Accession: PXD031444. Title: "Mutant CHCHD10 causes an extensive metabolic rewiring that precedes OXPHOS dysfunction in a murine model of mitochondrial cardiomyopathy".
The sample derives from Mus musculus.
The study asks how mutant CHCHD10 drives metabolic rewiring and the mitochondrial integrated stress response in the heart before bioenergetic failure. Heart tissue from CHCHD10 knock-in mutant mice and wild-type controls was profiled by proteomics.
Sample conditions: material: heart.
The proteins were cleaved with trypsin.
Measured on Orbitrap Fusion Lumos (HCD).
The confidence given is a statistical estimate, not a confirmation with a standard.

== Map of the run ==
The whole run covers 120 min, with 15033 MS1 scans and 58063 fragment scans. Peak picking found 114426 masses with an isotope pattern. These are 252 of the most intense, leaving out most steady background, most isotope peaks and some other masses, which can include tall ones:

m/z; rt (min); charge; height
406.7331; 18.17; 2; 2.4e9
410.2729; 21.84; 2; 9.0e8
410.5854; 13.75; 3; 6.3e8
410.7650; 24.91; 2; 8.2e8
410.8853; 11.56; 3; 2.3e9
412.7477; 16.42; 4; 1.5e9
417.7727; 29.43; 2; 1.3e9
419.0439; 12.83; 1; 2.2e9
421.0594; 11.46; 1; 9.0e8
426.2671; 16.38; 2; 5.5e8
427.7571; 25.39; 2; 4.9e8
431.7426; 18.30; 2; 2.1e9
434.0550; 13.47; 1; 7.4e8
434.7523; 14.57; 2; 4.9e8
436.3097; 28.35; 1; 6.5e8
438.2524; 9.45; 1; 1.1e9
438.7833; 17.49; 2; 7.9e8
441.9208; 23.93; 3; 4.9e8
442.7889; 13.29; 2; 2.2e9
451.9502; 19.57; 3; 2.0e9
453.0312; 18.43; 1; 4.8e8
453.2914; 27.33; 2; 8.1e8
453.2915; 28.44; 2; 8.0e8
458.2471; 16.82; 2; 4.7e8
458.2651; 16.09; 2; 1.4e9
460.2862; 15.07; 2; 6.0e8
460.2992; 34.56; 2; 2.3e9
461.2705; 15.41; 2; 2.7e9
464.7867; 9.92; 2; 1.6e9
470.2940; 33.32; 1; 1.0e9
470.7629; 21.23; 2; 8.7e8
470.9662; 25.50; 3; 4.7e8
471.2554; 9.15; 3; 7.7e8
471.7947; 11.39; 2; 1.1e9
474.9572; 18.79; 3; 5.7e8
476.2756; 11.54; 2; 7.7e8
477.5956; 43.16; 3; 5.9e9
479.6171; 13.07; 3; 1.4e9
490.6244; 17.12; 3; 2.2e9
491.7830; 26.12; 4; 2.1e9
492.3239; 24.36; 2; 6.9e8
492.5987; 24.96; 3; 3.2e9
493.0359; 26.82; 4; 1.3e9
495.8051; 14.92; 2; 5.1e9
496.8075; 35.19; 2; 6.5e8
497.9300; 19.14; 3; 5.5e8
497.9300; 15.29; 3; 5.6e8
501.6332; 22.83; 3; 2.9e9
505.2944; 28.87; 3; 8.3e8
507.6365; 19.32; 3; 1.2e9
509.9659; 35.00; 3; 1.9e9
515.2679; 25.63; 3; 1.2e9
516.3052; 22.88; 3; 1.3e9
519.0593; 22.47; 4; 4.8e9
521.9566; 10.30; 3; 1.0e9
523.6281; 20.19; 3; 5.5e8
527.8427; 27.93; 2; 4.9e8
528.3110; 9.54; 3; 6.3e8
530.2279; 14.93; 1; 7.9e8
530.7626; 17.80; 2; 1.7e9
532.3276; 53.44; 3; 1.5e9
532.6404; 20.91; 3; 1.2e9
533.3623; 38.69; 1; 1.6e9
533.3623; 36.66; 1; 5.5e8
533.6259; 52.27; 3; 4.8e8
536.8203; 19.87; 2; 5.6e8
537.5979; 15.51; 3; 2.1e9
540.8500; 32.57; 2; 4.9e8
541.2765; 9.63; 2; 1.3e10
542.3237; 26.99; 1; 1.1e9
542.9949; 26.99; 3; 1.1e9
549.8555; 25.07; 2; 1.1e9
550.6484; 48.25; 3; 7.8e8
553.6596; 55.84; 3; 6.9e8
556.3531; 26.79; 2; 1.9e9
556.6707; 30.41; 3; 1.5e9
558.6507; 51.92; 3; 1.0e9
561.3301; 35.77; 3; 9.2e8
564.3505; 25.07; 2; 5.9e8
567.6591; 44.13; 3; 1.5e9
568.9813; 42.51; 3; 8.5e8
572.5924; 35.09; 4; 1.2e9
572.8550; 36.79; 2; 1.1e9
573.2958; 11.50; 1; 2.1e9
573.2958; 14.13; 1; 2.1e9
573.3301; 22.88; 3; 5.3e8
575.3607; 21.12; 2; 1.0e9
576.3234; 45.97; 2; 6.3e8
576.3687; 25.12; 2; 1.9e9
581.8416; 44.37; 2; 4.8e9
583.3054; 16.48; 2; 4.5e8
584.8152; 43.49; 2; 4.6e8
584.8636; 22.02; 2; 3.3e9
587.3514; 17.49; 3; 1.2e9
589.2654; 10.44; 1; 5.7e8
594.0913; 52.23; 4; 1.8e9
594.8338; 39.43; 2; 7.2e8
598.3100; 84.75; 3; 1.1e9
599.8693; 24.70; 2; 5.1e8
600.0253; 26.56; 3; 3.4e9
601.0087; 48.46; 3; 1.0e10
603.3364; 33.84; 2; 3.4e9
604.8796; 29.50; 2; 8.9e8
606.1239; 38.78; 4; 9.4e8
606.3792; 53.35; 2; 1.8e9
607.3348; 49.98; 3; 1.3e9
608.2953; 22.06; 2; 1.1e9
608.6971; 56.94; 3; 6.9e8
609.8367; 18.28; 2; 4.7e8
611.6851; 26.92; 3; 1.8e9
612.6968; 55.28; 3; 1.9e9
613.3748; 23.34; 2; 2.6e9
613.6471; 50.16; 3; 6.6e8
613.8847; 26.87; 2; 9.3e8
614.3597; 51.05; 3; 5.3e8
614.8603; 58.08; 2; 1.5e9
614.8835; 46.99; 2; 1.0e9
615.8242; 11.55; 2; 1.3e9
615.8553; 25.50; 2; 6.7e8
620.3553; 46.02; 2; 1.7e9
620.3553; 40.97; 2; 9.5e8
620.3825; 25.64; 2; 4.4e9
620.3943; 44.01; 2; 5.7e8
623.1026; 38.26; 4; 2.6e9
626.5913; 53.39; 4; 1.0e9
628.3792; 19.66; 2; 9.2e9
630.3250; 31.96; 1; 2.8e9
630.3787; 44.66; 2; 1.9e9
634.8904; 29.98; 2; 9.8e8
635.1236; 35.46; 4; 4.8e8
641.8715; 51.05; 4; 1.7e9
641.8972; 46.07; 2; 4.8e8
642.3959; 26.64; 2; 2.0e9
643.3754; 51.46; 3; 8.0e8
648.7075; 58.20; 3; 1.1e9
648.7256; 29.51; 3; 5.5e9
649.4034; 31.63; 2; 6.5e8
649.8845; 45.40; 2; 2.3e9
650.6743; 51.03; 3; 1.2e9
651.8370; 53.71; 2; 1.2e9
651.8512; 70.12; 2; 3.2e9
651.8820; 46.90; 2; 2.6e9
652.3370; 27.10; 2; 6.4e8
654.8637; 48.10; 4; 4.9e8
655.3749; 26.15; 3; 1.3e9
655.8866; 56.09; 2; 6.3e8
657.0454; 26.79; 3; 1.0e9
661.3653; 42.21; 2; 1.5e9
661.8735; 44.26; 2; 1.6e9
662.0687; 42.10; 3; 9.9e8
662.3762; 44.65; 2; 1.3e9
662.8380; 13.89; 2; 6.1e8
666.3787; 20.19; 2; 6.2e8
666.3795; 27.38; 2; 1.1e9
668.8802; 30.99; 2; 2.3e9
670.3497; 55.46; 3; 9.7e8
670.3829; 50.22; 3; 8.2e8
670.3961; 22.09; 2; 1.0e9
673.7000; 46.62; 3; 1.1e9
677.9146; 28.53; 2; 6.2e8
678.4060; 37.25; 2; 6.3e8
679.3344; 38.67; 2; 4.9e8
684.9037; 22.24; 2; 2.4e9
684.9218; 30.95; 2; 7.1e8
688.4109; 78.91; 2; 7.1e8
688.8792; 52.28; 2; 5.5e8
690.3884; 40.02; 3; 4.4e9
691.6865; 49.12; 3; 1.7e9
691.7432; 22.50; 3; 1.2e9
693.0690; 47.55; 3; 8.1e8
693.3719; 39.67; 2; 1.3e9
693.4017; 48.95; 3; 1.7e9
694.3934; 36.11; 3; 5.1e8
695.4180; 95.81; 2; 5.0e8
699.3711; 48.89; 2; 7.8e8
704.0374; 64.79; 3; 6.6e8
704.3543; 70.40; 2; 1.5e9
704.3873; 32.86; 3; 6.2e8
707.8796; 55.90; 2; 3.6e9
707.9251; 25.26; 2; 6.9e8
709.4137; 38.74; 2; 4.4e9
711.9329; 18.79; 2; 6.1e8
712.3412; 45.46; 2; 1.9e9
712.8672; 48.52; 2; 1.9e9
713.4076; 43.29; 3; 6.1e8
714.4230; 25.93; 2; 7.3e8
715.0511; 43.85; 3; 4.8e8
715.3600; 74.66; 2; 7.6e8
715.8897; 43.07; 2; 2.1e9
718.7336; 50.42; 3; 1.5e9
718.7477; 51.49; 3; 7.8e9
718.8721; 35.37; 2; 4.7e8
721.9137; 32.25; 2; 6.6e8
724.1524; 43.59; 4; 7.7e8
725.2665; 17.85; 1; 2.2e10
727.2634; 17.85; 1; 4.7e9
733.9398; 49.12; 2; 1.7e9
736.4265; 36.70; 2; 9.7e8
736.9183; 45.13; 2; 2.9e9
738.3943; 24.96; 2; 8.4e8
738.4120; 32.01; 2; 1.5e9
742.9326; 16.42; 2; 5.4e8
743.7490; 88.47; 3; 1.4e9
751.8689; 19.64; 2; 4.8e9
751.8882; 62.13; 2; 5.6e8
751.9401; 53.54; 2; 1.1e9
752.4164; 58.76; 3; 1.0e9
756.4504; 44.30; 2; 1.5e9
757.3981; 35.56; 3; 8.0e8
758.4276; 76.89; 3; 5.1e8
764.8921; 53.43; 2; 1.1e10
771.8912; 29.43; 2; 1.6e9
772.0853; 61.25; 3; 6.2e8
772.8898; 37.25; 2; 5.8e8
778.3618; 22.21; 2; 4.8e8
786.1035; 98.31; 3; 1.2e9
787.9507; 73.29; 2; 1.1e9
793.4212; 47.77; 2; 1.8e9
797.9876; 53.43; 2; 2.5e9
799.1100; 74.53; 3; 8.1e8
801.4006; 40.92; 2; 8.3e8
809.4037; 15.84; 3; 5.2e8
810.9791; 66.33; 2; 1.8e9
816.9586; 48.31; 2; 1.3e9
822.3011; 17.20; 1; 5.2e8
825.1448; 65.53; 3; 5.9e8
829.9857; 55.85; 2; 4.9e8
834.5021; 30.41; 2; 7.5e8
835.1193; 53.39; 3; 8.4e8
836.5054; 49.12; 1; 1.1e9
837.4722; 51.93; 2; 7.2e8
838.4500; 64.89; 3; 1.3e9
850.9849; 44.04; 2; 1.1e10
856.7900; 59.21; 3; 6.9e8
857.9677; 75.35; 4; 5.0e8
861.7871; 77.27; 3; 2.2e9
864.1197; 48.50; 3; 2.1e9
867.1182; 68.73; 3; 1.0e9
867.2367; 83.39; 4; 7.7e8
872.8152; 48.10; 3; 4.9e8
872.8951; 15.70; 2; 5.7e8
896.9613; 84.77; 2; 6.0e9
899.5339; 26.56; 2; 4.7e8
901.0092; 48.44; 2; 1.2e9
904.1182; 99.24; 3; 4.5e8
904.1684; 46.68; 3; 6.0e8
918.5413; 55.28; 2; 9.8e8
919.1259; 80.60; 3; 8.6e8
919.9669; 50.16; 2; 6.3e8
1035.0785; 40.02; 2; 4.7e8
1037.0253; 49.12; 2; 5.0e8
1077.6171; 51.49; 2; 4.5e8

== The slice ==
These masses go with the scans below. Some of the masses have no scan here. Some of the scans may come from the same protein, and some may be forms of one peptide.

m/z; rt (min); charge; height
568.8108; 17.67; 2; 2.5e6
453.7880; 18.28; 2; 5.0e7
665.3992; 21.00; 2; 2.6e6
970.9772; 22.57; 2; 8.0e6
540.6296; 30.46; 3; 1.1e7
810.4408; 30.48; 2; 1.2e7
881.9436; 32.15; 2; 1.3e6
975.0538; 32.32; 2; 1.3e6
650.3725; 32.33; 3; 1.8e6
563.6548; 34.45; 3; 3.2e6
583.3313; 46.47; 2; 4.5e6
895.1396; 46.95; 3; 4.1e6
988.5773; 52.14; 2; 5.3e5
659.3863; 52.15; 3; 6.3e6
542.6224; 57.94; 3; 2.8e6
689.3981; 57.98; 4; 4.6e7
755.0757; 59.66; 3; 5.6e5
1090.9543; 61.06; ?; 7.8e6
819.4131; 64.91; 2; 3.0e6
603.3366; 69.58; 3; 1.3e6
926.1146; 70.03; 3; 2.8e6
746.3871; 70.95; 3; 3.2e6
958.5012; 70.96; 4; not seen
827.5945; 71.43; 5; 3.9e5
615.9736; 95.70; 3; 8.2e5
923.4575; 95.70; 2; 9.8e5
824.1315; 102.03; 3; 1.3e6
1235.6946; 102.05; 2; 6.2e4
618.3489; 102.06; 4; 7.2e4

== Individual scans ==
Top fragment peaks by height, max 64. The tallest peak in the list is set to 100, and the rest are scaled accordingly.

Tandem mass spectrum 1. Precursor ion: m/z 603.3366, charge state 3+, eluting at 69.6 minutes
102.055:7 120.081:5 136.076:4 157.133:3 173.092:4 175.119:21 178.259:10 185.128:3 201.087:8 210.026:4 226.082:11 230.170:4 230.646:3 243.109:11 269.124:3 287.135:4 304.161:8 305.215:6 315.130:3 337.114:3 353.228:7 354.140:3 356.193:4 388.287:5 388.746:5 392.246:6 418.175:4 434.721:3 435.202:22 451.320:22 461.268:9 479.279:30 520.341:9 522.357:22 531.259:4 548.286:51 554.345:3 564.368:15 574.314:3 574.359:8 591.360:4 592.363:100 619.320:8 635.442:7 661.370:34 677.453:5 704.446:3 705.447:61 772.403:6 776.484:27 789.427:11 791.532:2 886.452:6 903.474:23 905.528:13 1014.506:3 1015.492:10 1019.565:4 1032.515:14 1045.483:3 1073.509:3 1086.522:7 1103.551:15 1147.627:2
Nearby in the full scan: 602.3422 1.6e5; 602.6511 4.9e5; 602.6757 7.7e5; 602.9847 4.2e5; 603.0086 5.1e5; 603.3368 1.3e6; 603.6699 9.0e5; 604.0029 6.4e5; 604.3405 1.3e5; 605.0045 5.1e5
Proposed peptide: (tmtpro)-SSLLAENQILMER (confidence 99%)
Identified fragments: 102.06: immonium E; 157.13: internal LA-CO; 173.09: internal AE-CO; 175.12: y1; 185.13: internal LA; 201.09: internal AE; 243.11: internal NQ; 287.14: y2-NH3; 304.16: y2; 305.22: whole tag; 315.13: internal AEN; 356.19: internal NQI; 392.25: b1; 418.18: y3-NH3; 435.20: y3; 461.27: b2-H2O; 479.28: b2; 531.26: y4-NH3; 548.29: y4; 564.37: a3; 592.36: b3; 661.37: y5; 677.45: a4; 705.45: b4; 772.40: y6-NH3; 776.48: b5; 789.43: y6; 886.45: y7-NH3; 903.47: y7; 905.53: b6; 1014.51: y8-H2O; 1015.49: y8-NH3; 1019.57: b7; 1032.52: y8; 1086.52: y9-NH3; 1103.55: y9; 1147.63: b8

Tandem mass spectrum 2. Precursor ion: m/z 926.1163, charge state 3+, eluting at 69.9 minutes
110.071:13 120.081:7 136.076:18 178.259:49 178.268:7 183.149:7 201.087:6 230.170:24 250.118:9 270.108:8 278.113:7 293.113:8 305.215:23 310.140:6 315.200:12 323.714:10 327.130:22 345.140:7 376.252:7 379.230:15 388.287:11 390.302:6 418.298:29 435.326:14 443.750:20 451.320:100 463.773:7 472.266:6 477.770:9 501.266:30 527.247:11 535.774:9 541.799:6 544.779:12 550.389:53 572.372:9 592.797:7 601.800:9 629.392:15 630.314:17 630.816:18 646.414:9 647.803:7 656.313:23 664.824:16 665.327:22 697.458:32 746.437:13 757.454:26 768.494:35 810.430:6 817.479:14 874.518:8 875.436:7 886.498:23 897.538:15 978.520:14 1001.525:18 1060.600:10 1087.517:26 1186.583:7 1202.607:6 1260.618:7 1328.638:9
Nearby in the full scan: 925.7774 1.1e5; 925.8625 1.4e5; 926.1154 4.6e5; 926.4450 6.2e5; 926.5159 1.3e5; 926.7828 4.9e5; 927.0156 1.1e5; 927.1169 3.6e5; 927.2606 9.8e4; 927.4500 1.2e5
Proposed peptide: (tmtpro)-SGGGGGGRFSGGGFC(cam)GSSGSGFGSK(tmtpro) (confidence 55%)
Identified fragments: 120.08: immonium F; 305.22: whole tag; 443.75: y6++; 451.32: y1; 472.27: y7++; 886.50: y6

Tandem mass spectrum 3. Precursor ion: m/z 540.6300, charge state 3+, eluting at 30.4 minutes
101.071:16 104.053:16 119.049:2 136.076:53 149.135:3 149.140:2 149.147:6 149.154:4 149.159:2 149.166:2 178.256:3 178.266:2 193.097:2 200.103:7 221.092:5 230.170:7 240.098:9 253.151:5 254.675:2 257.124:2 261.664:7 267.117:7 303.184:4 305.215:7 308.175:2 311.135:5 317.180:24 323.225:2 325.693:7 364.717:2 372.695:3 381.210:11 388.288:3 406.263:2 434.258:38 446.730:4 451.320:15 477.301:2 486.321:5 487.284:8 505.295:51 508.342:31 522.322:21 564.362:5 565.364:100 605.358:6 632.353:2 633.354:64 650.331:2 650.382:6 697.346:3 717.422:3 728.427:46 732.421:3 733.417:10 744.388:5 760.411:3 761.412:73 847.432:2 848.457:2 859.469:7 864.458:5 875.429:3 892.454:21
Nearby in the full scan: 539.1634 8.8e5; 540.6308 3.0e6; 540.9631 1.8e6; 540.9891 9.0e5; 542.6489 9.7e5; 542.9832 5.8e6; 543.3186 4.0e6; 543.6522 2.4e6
Proposed peptide: (tmtpro)-EAQQMYGGK(tmtpro) (confidence 99%)
Identified fragments: 101.07: immonium Q; 104.05: immonium M; 136.08: immonium Y; 193.10: internal YG-CO; 200.10: internal AQ; 221.09: internal YG; 254.68: y2++; 257.12: internal QQ; 305.22: whole tag; 364.72: y4++; 406.26: a1; 434.26: b1; 451.32: y1; 477.30: a2; 487.28: b2-H2O; 505.30: b2; 508.34: y2; 565.36: y3; 605.36: a3; 633.35: b3; 728.43: y4; 733.42: a4; 744.39: b4-NH3; 761.41: b4; 859.47: y5; 864.46: a5; 875.43: b5-NH3; 892.45: b5

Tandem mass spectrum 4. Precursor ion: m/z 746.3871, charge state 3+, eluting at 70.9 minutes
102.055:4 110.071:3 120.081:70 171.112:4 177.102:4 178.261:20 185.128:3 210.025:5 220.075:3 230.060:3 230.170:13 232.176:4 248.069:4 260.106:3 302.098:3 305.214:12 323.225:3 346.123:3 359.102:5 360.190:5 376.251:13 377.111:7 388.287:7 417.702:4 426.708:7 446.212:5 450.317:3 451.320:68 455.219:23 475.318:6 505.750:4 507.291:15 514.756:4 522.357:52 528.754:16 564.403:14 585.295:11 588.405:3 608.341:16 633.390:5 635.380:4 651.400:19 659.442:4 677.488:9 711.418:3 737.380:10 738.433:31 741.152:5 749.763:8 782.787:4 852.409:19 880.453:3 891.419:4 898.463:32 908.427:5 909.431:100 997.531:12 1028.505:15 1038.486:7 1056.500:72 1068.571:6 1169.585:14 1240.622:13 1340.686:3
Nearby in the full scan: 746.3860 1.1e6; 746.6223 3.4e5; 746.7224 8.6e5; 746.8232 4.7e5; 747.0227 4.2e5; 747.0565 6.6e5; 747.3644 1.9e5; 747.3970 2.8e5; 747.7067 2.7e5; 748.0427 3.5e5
Proposed peptide: (tmtpro)-AMTEDGFLAVC(cam)SEAK(tmtpro) (confidence 99%)
Identified fragments: 102.06: immonium E; 120.08: immonium F; 171.11: internal AV; 185.13: internal LA; 220.08: internal C(cam)S-CO; 230.06: internal C(cam)S-H2O; 248.07: internal C(cam)S; 260.11: internal VC(cam); 302.10: internal EDG; 305.21: whole tag; 346.12: internal TED; 359.10: internal C(cam)SE-H2O; 376.25: b1; 377.11: internal C(cam)SE; 451.32: y1; 507.29: b2; 522.36: y2; 608.34: b3; 633.39: y3-H2O; 651.40: y3; 737.38: b4; 738.43: y4; 852.41: b5; 880.45: y5-H2O; 891.42: b6-H2O; 898.46: y5; 909.43: b6; 997.53: y6; 1028.51: a7; 1038.49: b7-H2O; 1056.50: b7; 1068.57: y7; 1169.59: b8; 1240.62: b9

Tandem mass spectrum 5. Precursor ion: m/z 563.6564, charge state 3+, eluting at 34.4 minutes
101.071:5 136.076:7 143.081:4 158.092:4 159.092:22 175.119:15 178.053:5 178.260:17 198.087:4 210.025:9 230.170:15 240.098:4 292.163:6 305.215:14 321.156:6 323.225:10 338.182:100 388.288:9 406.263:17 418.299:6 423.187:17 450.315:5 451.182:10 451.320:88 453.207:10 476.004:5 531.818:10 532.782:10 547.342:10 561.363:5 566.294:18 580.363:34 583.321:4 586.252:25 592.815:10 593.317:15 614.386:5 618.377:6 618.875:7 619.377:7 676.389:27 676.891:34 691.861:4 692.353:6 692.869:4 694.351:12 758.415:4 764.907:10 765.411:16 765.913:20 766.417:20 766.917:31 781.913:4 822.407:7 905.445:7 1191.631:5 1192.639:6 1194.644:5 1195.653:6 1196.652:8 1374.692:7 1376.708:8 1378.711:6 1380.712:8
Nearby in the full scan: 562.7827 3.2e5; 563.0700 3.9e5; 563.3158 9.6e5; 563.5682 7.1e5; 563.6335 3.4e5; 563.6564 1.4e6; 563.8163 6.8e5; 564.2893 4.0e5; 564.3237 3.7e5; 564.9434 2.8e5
Proposed peptide: (tmtpro)-LEAAK(tmtpro)DDYR (confidence 99%)
Identified fragments: 136.08: immonium Y; 158.09: y1-NH3; 175.12: y1; 305.22: whole tag; 321.16: y2-NH3; 338.18: y2; 418.30: b1; 453.21: y3; 547.34: b2; 561.36: b5++; 618.38: b3; 618.88: b6++; 619.38: internal AK(tmtpro)D; 676.39: b7++; 676.89: b7++ isotope

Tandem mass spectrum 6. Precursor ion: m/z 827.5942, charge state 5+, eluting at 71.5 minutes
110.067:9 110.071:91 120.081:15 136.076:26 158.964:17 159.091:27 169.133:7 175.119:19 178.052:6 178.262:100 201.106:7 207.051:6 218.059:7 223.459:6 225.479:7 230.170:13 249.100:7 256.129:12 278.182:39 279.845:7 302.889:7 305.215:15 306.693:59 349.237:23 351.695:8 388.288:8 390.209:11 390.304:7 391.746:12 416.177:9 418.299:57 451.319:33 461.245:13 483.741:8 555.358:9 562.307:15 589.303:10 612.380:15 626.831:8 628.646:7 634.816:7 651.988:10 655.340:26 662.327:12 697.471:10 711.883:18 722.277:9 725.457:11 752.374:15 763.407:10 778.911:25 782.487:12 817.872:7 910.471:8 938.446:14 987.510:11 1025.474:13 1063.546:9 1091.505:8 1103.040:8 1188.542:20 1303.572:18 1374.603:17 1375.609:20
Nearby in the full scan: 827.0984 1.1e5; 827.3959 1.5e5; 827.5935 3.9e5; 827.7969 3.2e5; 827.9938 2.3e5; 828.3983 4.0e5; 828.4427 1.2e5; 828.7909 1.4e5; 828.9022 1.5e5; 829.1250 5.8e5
Proposed peptide: (tmtpro)-LHGLGPEDEGIYHC(cam)APSAWVQHADYSWYQAGSAR picked at isotope +1 (confidence 98%)
Identified fragments: 110.07: immonium H; 136.08: immonium Y; 159.09: immonium W; 175.12: y1; 256.13: internal APS; 278.18: b2++; 305.22: whole tag; 306.69: b3++; 390.21: y4; 390.30: a1; 391.75: b5++; 418.30: b1; 461.25: y5; 555.36: b2; 562.31: b8++; 589.30: y6; 612.38: b3; 626.83: b9++; 651.99: b15+++; 655.34: b10++; 697.47: a4; 711.88: b11++; 725.46: b4; 752.37: y7; 782.49: b5; 938.45: y8; 1025.47: y9; 1188.54: y10; 1303.57: y11; 1374.60: y12; 1375.61: y12 isotope

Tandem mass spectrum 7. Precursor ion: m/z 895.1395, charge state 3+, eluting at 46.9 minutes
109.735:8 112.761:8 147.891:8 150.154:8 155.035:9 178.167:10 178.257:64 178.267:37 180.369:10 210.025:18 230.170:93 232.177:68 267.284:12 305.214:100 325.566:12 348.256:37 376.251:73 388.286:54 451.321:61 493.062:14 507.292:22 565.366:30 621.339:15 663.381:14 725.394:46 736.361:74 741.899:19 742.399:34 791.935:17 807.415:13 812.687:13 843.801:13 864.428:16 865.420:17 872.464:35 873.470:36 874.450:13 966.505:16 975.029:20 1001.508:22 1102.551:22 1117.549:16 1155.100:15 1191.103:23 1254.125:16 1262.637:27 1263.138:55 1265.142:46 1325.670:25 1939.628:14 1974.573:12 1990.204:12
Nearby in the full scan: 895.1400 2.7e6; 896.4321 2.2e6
Proposed peptide: (tmtpro)-AMNDQGK(tmtpro)EVTEFC(cam)NK(tmtpro) (confidence 99%)
Identified fragments: 305.21: whole tag; 348.26: a1; 376.25: b1; 451.32: y1; 507.29: b2; 565.37: y2; 621.34: b3; 725.39: y3; 736.36: b4; 741.90: b8++; 742.40: b8++ isotope; 864.43: b5; 872.46: y4; 873.47: y9-NH3++; 1001.51: y5; 1102.55: y6

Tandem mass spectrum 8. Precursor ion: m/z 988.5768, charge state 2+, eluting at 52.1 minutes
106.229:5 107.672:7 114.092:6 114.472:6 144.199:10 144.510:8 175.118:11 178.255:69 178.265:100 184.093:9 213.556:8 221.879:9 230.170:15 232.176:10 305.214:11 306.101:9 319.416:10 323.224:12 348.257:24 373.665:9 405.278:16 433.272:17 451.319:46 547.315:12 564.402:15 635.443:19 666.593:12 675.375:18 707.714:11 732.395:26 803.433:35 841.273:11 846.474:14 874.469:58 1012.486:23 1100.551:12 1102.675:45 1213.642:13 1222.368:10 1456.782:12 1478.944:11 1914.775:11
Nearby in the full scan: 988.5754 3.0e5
Proposed peptide: (tmtpro)-QNQGAAPEIQALK(tmtpro) (confidence 99%)
Identified fragments: 305.21: whole tag; 405.28: a1; 433.27: b1; 451.32: y1; 547.32: b2; 564.40: y2; 635.44: y3; 675.38: b3; 732.40: b4; 803.43: b5; 846.47: a6; 874.47: b6; 1102.68: y7; 1213.64: b9

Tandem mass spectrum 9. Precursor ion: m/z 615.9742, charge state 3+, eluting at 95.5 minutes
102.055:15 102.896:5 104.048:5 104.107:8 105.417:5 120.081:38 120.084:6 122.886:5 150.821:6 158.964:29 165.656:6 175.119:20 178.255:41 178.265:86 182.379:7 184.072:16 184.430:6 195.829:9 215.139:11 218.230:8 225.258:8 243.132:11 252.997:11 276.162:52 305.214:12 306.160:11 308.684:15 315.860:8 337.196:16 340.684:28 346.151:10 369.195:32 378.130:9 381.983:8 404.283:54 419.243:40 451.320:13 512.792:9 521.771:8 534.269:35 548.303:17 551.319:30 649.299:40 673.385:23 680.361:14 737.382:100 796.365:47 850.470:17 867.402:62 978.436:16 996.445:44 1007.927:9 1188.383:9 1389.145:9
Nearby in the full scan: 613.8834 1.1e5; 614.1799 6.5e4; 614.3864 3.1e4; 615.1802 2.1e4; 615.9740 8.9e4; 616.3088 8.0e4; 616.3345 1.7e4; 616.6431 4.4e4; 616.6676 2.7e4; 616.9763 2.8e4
Proposed peptide: (tmtpro)-VM(ox)EGLEAFDDLMR (confidence 99%)
Identified fragments: 102.06: immonium E; 120.08: immonium F; 175.12: y1; 215.14: internal LE-CO; 243.13: internal LE; 305.21: whole tag; 306.16: y2; 378.13: internal FDD; 404.28: b1; 419.24: y3; 534.27: y4; 551.32: b2; 649.30: y5; 673.39: b4-CH4SO; 680.36: b3; 737.38: b4; 796.37: y6; 850.47: b5; 867.40: y7; 978.44: y8-H2O; 996.45: y8

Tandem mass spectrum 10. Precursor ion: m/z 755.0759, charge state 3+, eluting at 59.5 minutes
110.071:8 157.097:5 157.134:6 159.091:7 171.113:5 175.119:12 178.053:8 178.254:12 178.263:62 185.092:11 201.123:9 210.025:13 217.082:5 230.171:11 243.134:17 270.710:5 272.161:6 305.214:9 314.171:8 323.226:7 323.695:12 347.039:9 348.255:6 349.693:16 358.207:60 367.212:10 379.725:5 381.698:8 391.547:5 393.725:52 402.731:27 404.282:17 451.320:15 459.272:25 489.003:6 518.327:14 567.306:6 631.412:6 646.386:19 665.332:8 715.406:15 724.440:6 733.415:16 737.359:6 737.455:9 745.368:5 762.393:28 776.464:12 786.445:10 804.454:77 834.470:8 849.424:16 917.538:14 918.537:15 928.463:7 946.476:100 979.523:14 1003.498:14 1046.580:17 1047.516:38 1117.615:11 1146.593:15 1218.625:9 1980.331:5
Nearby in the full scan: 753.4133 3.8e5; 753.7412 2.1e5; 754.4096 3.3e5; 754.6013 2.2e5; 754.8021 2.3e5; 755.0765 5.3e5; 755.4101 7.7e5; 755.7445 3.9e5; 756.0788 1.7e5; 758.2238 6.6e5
Proposed peptide: (tmtpro)-VNQSALEAVTPSPSFQQR (confidence 99%)
Identified fragments: 157.10: internal PS-CO; 171.11: internal AV; 175.12: y1; 185.09: internal PS; 201.12: internal VT; 243.13: internal LE; 272.16: internal SAL; 305.21: whole tag; 314.17: internal ALE; 381.70: y6++; 404.28: b1; 518.33: b2; 646.39: b3; 665.33: y5; 715.41: b4-H2O; 733.42: b4; 745.37: y6-NH3; 762.39: y6; 776.46: a5; 786.45: b5-H2O; 804.45: b5; 849.42: y7; 917.54: b6; 918.54: b6 isotope; 928.46: y8-H2O; 946.48: y8; 1046.58: b7; 1047.52: y9; 1117.62: b8; 1146.59: y10

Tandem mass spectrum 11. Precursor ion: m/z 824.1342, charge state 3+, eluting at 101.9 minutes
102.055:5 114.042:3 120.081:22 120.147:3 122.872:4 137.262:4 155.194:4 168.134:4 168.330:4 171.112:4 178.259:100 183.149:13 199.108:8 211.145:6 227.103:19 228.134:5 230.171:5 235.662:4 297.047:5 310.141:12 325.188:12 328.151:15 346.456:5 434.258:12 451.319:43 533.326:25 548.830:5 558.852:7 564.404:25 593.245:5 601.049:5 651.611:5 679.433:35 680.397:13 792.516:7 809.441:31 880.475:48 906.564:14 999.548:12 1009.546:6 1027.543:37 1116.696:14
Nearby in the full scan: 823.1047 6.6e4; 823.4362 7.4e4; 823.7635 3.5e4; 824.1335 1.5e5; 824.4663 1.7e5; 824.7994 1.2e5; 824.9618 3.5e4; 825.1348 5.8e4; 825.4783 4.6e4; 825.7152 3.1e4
Proposed peptide: (tmtpro)-EVFEAFPETPINIDIK(tmtpro) (confidence 99%)
Identified fragments: 102.06: immonium E; 120.08: immonium F; 171.11: internal TP-CO; 183.15: internal PI-CO; 199.11: internal TP; 211.15: internal PI; 227.10: internal PE; 228.13: internal IN; 310.14: internal PET-H2O; 325.19: internal PIN; 328.15: internal PET; 434.26: b1; 451.32: y1; 533.33: b2; 558.85: y7++; 564.40: y2; 679.43: y3; 680.40: b3; 792.52: y4; 809.44: b4; 880.48: b5; 906.56: y5; 999.55: a6; 1027.54: b6; 1116.70: y7

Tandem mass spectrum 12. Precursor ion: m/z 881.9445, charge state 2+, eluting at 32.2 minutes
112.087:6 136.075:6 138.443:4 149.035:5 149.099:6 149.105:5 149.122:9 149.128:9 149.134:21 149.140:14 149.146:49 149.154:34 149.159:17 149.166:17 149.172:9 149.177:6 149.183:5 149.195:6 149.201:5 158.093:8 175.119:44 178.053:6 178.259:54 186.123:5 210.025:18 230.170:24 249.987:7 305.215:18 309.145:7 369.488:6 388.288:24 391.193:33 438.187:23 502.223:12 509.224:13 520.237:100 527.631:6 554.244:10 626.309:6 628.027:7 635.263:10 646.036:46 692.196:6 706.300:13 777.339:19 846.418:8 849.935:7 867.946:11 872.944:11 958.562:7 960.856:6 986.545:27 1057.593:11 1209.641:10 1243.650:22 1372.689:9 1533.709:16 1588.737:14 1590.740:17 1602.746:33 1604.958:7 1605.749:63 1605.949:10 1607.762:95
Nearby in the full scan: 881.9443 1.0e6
Proposed peptide: APSPEK(tmtpro)AEEESER (confidence 50%)
Identified fragments: 112.09: immonium R-NH3; 158.09: y1-NH3; 175.12: y1; 305.22: whole tag; 391.19: y3; 502.22: y4-H2O; 520.24: y4; 846.42: y12++; 872.94: precursor-H2O++; 1243.65: b9; 1372.69: b10

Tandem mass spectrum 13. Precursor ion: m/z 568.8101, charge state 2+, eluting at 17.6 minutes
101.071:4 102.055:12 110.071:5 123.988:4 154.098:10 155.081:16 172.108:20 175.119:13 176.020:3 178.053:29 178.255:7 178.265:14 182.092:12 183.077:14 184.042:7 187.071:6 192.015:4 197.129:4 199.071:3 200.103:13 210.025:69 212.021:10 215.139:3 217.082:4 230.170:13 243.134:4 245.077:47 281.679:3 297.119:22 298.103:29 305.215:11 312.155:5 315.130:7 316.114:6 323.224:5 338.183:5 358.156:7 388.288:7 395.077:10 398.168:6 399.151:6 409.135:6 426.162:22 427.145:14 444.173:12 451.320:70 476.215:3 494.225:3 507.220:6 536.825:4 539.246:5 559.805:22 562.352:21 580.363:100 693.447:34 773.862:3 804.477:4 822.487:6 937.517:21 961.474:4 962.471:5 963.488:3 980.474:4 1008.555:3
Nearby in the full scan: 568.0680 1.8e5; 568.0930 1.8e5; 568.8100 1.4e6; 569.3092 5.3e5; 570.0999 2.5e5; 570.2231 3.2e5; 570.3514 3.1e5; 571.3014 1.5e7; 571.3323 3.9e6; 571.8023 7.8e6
Proposed peptide: QADEIEK(tmtpro) (confidence 99%)
Identified fragments: 101.07: a1; 102.06: immonium E; 172.11: a2; 182.09: b2-H2O; 183.08: b2-NH3; 187.07: internal AD; 200.10: b2; 215.14: internal EI-CO; 217.08: internal DE-CO; 243.13: internal EI; 245.08: internal DE; 297.12: b3-H2O; 298.10: b3-NH3; 305.22: whole tag; 315.13: b3; 316.11: internal ADE; 426.16: b4-H2O; 427.15: b4-NH3; 444.17: b4; 451.32: y1; 539.25: b5-H2O; 559.81: precursor-H2O++; 562.35: y2-H2O; 580.36: y2; 693.45: y3; 804.48: y4-H2O; 822.49: y4; 937.52: y5; 1008.56: y6

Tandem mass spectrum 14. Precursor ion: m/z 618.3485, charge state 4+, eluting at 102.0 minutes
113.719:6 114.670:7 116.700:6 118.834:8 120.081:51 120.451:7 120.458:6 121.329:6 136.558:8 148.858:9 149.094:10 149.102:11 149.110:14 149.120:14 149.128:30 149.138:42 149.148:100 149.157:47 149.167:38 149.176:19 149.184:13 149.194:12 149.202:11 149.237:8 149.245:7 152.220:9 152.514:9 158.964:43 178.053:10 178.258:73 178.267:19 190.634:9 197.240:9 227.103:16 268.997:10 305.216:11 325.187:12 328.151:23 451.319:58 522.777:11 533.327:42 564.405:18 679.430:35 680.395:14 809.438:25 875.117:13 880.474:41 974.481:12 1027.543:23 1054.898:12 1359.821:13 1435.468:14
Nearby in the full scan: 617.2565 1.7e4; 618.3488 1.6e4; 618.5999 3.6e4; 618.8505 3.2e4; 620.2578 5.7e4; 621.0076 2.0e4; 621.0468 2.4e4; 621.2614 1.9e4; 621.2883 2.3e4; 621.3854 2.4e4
The same neutral mass as scan 11, at another charge and at about the same time. Shared peaks include scan 11's b2, b3, b4, b5, b6, y1, y2 and y3.
Proposed peptide: (tmtpro)-EVFEAFPETPINIDIK(tmtpro) (confidence 99%)
Identified fragments: 120.08: immonium F; 305.22: whole tag; 325.19: internal PIN; 328.15: internal PET; 451.32: y1; 533.33: b2; 564.41: y2; 679.43: y3; 680.40: b3; 809.44: b4; 880.47: b5; 1027.54: b6

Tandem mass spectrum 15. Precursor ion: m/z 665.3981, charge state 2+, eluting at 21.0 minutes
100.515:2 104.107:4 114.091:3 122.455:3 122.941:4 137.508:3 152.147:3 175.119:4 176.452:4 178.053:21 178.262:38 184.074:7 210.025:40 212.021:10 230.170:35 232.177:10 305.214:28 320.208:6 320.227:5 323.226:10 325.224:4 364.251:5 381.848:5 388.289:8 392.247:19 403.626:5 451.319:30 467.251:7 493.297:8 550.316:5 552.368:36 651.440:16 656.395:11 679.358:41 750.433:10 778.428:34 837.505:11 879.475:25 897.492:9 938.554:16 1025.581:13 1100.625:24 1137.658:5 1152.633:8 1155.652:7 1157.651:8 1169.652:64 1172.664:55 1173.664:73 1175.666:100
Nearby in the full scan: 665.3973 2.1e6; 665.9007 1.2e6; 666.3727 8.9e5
Proposed peptide: (tmtpro)-STGEVTK(tmtpro) (confidence 99%)
Identified fragments: 305.21: whole tag; 364.25: a1; 392.25: b1; 451.32: y1; 493.30: b2; 550.32: b3; 552.37: y2; 651.44: y3; 656.40: precursor-H2O++; 679.36: b4; 750.43: a5; 778.43: b5; 837.51: y5; 879.48: b6; 938.55: y6

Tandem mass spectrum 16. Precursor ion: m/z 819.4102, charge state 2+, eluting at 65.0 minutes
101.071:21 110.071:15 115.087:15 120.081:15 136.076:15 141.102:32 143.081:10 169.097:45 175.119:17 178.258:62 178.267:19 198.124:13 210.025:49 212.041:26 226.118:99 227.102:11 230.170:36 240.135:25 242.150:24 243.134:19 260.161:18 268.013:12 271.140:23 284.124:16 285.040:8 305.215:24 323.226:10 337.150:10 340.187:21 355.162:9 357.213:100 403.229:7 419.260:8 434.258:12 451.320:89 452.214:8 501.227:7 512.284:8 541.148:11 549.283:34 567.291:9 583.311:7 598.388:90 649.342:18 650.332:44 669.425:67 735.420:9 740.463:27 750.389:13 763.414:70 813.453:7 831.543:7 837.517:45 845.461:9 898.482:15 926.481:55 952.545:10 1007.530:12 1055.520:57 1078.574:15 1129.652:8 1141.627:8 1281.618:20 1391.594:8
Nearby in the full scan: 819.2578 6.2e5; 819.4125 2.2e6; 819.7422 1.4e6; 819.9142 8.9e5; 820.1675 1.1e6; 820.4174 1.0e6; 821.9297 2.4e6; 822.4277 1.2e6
Proposed peptide: (tmtpro)-EDTLYEPEPQI (confidence 90%)
Identified fragments: 101.07: immonium Q; 136.08: immonium Y; 242.15: y2-H2O; 243.13: y2-NH3; 260.16: y2; 305.22: whole tag; 337.15: internal EPQ-H2O; 340.19: y3-NH3; 355.16: internal EPQ; 357.21: y3; 434.26: b1; 452.21: internal PEPQ; 549.28: b2; 583.31: y5; 650.33: b3; 735.42: a4; 763.41: b4; 898.48: a5; 926.48: b5; 1055.52: b6; 1281.62: b8

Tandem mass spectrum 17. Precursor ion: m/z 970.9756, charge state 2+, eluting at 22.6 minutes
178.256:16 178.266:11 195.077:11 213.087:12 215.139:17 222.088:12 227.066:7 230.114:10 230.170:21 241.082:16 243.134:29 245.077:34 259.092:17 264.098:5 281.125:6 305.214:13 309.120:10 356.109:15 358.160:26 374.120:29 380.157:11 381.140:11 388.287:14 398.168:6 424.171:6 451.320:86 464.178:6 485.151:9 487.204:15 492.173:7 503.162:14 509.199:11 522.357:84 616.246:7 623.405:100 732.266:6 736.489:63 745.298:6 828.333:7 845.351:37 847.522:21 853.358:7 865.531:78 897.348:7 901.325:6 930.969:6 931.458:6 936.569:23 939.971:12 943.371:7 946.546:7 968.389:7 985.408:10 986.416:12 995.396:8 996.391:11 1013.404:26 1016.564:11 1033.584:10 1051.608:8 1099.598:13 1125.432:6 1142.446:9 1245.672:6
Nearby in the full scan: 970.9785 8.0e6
Proposed peptide: no peptide assigned

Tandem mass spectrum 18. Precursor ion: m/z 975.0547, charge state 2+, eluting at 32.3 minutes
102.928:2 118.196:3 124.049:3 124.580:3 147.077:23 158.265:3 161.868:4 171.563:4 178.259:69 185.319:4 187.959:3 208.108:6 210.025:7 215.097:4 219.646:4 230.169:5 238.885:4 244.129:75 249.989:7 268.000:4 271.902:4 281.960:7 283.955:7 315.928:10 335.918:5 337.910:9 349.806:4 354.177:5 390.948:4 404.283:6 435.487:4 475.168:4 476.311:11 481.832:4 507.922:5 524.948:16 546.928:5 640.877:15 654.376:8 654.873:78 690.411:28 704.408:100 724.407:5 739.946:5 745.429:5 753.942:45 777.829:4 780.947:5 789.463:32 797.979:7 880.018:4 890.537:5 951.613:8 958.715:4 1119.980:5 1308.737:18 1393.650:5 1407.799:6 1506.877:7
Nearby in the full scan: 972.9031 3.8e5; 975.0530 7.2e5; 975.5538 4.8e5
Proposed peptide: (tmtpro)-VK(tmtpro)DENNVVAQPQ (confidence 99%)
Identified fragments: 147.08: y1; 244.13: y2; 354.18: y3-H2O; 404.28: b1; 654.87: b6++; 704.41: b7++; 745.43: b8-NH3++; 753.94: b8++; 780.95: b9-NH3++; 789.46: b9++; 951.61: b3; 1308.74: b6; 1407.80: b7; 1506.88: b8

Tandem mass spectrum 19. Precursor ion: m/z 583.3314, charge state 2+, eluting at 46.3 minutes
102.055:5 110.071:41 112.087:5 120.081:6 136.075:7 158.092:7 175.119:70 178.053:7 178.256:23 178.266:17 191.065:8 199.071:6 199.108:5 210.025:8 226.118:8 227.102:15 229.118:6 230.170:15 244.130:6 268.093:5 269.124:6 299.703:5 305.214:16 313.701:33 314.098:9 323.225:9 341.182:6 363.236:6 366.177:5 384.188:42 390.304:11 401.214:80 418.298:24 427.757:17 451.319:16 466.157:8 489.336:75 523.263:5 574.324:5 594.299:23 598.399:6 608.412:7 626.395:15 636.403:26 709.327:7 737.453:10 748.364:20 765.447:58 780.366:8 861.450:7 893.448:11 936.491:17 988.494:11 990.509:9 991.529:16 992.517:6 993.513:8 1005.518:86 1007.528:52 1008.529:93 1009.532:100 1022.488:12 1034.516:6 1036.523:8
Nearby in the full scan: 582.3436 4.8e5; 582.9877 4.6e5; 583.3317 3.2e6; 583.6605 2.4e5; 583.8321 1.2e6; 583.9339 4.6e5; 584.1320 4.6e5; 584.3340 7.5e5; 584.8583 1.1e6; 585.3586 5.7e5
Proposed peptide: (tmtpro)-LAFEPER (confidence 95%)
Identified fragments: 102.06: immonium E; 112.09: immonium R-NH3; 120.08: immonium F; 158.09: y1-NH3; 175.12: y1; 305.21: whole tag; 384.19: y3-NH3; 390.30: a1; 401.21: y3; 418.30: b1; 489.34: b2; 574.32: precursor-H2O++; 608.41: a3; 636.40: b3; 737.45: a4; 748.36: y6; 765.45: b4
Probably co-isolated: (tmtpro)-IAHVELADAGQYR, 3+, precursor 582.99. Ions: 523.26: y4; 594.30: y5; 626.40: b3; 709.33: y6; 780.37: y7; 893.45: y8; 1022.49: y9

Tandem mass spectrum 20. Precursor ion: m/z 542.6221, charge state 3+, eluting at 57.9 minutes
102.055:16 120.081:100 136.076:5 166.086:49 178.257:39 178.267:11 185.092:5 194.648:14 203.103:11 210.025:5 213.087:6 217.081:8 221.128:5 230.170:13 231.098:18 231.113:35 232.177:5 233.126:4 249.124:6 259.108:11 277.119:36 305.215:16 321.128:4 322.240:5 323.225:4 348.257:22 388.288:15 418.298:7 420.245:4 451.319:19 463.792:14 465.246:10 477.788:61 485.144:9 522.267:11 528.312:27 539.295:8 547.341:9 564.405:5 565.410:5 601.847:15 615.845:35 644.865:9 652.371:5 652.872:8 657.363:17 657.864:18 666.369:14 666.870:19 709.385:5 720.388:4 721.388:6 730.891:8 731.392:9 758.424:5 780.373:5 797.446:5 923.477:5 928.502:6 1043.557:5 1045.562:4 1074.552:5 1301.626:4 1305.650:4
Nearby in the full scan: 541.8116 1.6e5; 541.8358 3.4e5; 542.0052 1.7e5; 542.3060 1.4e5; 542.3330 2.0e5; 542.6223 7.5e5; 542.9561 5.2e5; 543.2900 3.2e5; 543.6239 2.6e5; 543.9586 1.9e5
Proposed peptide: (tmtpro)-C(cam)GK(tmtpro)EFTEF (confidence 99%)
Identified fragments: 102.06: immonium E; 120.08: immonium F; 166.09: y1; 203.10: internal TE-CO; 213.09: internal TE-H2O; 221.13: internal FT-CO; 231.10: internal TE; 231.11: internal FT-H2O; 249.12: internal FT; 277.12: y2-H2O; 305.22: whole tag; 465.25: b1; 477.79: b3++; 522.27: b2; 615.85: b5++; 657.36: b6-H2O++; 657.86: b6-H2O++ isotope; 666.37: b6++; 666.87: b6++ isotope; 730.89: b7++; 731.39: b7++ isotope

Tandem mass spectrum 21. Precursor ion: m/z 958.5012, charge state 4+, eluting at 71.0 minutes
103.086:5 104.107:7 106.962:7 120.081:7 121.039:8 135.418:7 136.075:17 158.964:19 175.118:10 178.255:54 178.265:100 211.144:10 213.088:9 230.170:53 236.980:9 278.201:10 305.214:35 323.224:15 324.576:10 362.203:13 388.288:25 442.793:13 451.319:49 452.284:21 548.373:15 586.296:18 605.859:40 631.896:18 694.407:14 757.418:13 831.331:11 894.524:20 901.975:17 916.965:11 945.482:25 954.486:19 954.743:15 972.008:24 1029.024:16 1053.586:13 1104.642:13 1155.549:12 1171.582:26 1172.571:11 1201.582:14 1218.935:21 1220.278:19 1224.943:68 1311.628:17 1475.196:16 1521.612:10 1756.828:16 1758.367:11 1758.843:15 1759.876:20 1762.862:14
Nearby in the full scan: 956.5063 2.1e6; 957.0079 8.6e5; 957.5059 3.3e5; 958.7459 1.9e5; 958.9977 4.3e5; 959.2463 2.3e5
Proposed peptide: (tmtpro)-FK(tmtpro)GPGDTSNFDDYEEEEIRVSINEK(tmtpro) (confidence 90%)
Identified fragments: 120.08: immonium F; 136.08: immonium Y; 305.21: whole tag; 442.79: b2++; 451.32: y1; 452.28: b1; 605.86: b6++; 631.90: y8++; 694.41: y3; 894.52: y5; 945.48: b12++; 1029.02: y14++

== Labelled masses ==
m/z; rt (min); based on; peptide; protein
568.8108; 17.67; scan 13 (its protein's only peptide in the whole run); QADEIEK(tmtpro); Arpc4 (rests on one peptide)
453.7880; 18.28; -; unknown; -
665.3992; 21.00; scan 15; (tmtpro)-STGEVTK(tmtpro); Hbs1l
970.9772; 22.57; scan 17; unknown; -
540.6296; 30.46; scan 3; (tmtpro)-EAQQMYGGK(tmtpro); Ptges2
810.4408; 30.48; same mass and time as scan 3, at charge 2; (tmtpro)-EAQQMYGGK(tmtpro); Ptges2
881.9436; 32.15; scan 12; APSPEK(tmtpro)AEEESER (only a guess); Asns, if the peptide is right
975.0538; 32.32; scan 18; (tmtpro)-VK(tmtpro)DENNVVAQPQ; Azgp1
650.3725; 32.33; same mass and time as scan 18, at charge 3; (tmtpro)-VK(tmtpro)DENNVVAQPQ; Azgp1
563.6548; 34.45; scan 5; (tmtpro)-LEAAK(tmtpro)DDYR; Hook3 (or a close relative)
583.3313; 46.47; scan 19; (tmtpro)-LAFEPER; Azgp1
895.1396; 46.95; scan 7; (tmtpro)-AMNDQGK(tmtpro)EVTEFC(cam)NK(tmtpro); Ptges2
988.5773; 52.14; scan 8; (tmtpro)-QNQGAAPEIQALK(tmtpro); Hook3
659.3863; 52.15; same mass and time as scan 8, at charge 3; (tmtpro)-QNQGAAPEIQALK(tmtpro); Hook3
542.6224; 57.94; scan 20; (tmtpro)-C(cam)GK(tmtpro)EFTEF; Prkaca
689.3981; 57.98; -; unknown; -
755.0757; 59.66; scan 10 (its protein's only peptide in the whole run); (tmtpro)-VNQSALEAVTPSPSFQQR; Appl1 (rests on one peptide)
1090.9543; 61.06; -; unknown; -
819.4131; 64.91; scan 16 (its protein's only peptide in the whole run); (tmtpro)-EDTLYEPEPQI; Inpp5k (rests on one peptide)
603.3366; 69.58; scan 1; (tmtpro)-SSLLAENQILMER; Hook3
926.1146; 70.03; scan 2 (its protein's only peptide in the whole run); (tmtpro)-SGGGGGGRFSGGGFC(cam)GSSGSGFGSK(tmtpro) (uncertain); Krt1 (or a close relative), a contaminant, if the peptide is right (rests on one peptide)
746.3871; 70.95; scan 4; (tmtpro)-AMTEDGFLAVC(cam)SEAK(tmtpro); Asns
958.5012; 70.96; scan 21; (tmtpro)-FK(tmtpro)GPGDTSNFDDYEEEEIRVSINEK(tmtpro); Prkaca
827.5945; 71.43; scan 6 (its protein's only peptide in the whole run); (tmtpro)-LHGLGPEDEGIYHC(cam)APSAWVQHADYSWYQAGSAR picked at isotope +1; Igsf8 (rests on one peptide)
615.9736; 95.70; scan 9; (tmtpro)-VM(ox)EGLEAFDDLMR; Ptges2
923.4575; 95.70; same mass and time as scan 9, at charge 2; (tmtpro)-VM(ox)EGLEAFDDLMR; Ptges2
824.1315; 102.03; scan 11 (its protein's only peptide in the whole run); (tmtpro)-EVFEAFPETPINIDIK(tmtpro); Gdpd1 (rests on one peptide)
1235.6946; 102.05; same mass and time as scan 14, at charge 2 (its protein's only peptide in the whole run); (tmtpro)-EVFEAFPETPINIDIK(tmtpro); Gdpd1 (rests on one peptide)
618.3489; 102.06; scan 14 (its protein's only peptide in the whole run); (tmtpro)-EVFEAFPETPINIDIK(tmtpro); Gdpd1 (rests on one peptide)

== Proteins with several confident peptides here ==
- Scans 1, 5 and 8: 3 peptides of Protein Hook homolog 3 (Hook3, Q8BUK6). These scans cover residues 214-226, 261-269 and 622-634 of its 718 residues. 1 of the peptides could also come from a close relative.
- Scans 3, 7 and 9: 3 peptides of Prostaglandin E synthase 2 (Ptges2, Q8BWM0). These scans cover residues 193-207, 216-224 and 342-354 of its 384 residues.
- Scans 18 and 19: 2 peptides of Zinc-alpha-2-glycoprotein (Azgp1, Q64726). These scans cover residues 241-247 and 296-307 of its 307 residues.
- Scans 20 and 21: 2 peptides of cAMP-dependent protein kinase catalytic subunit alpha (Prkaca, P05132). These scans cover residues 319-351 of its 351 residues.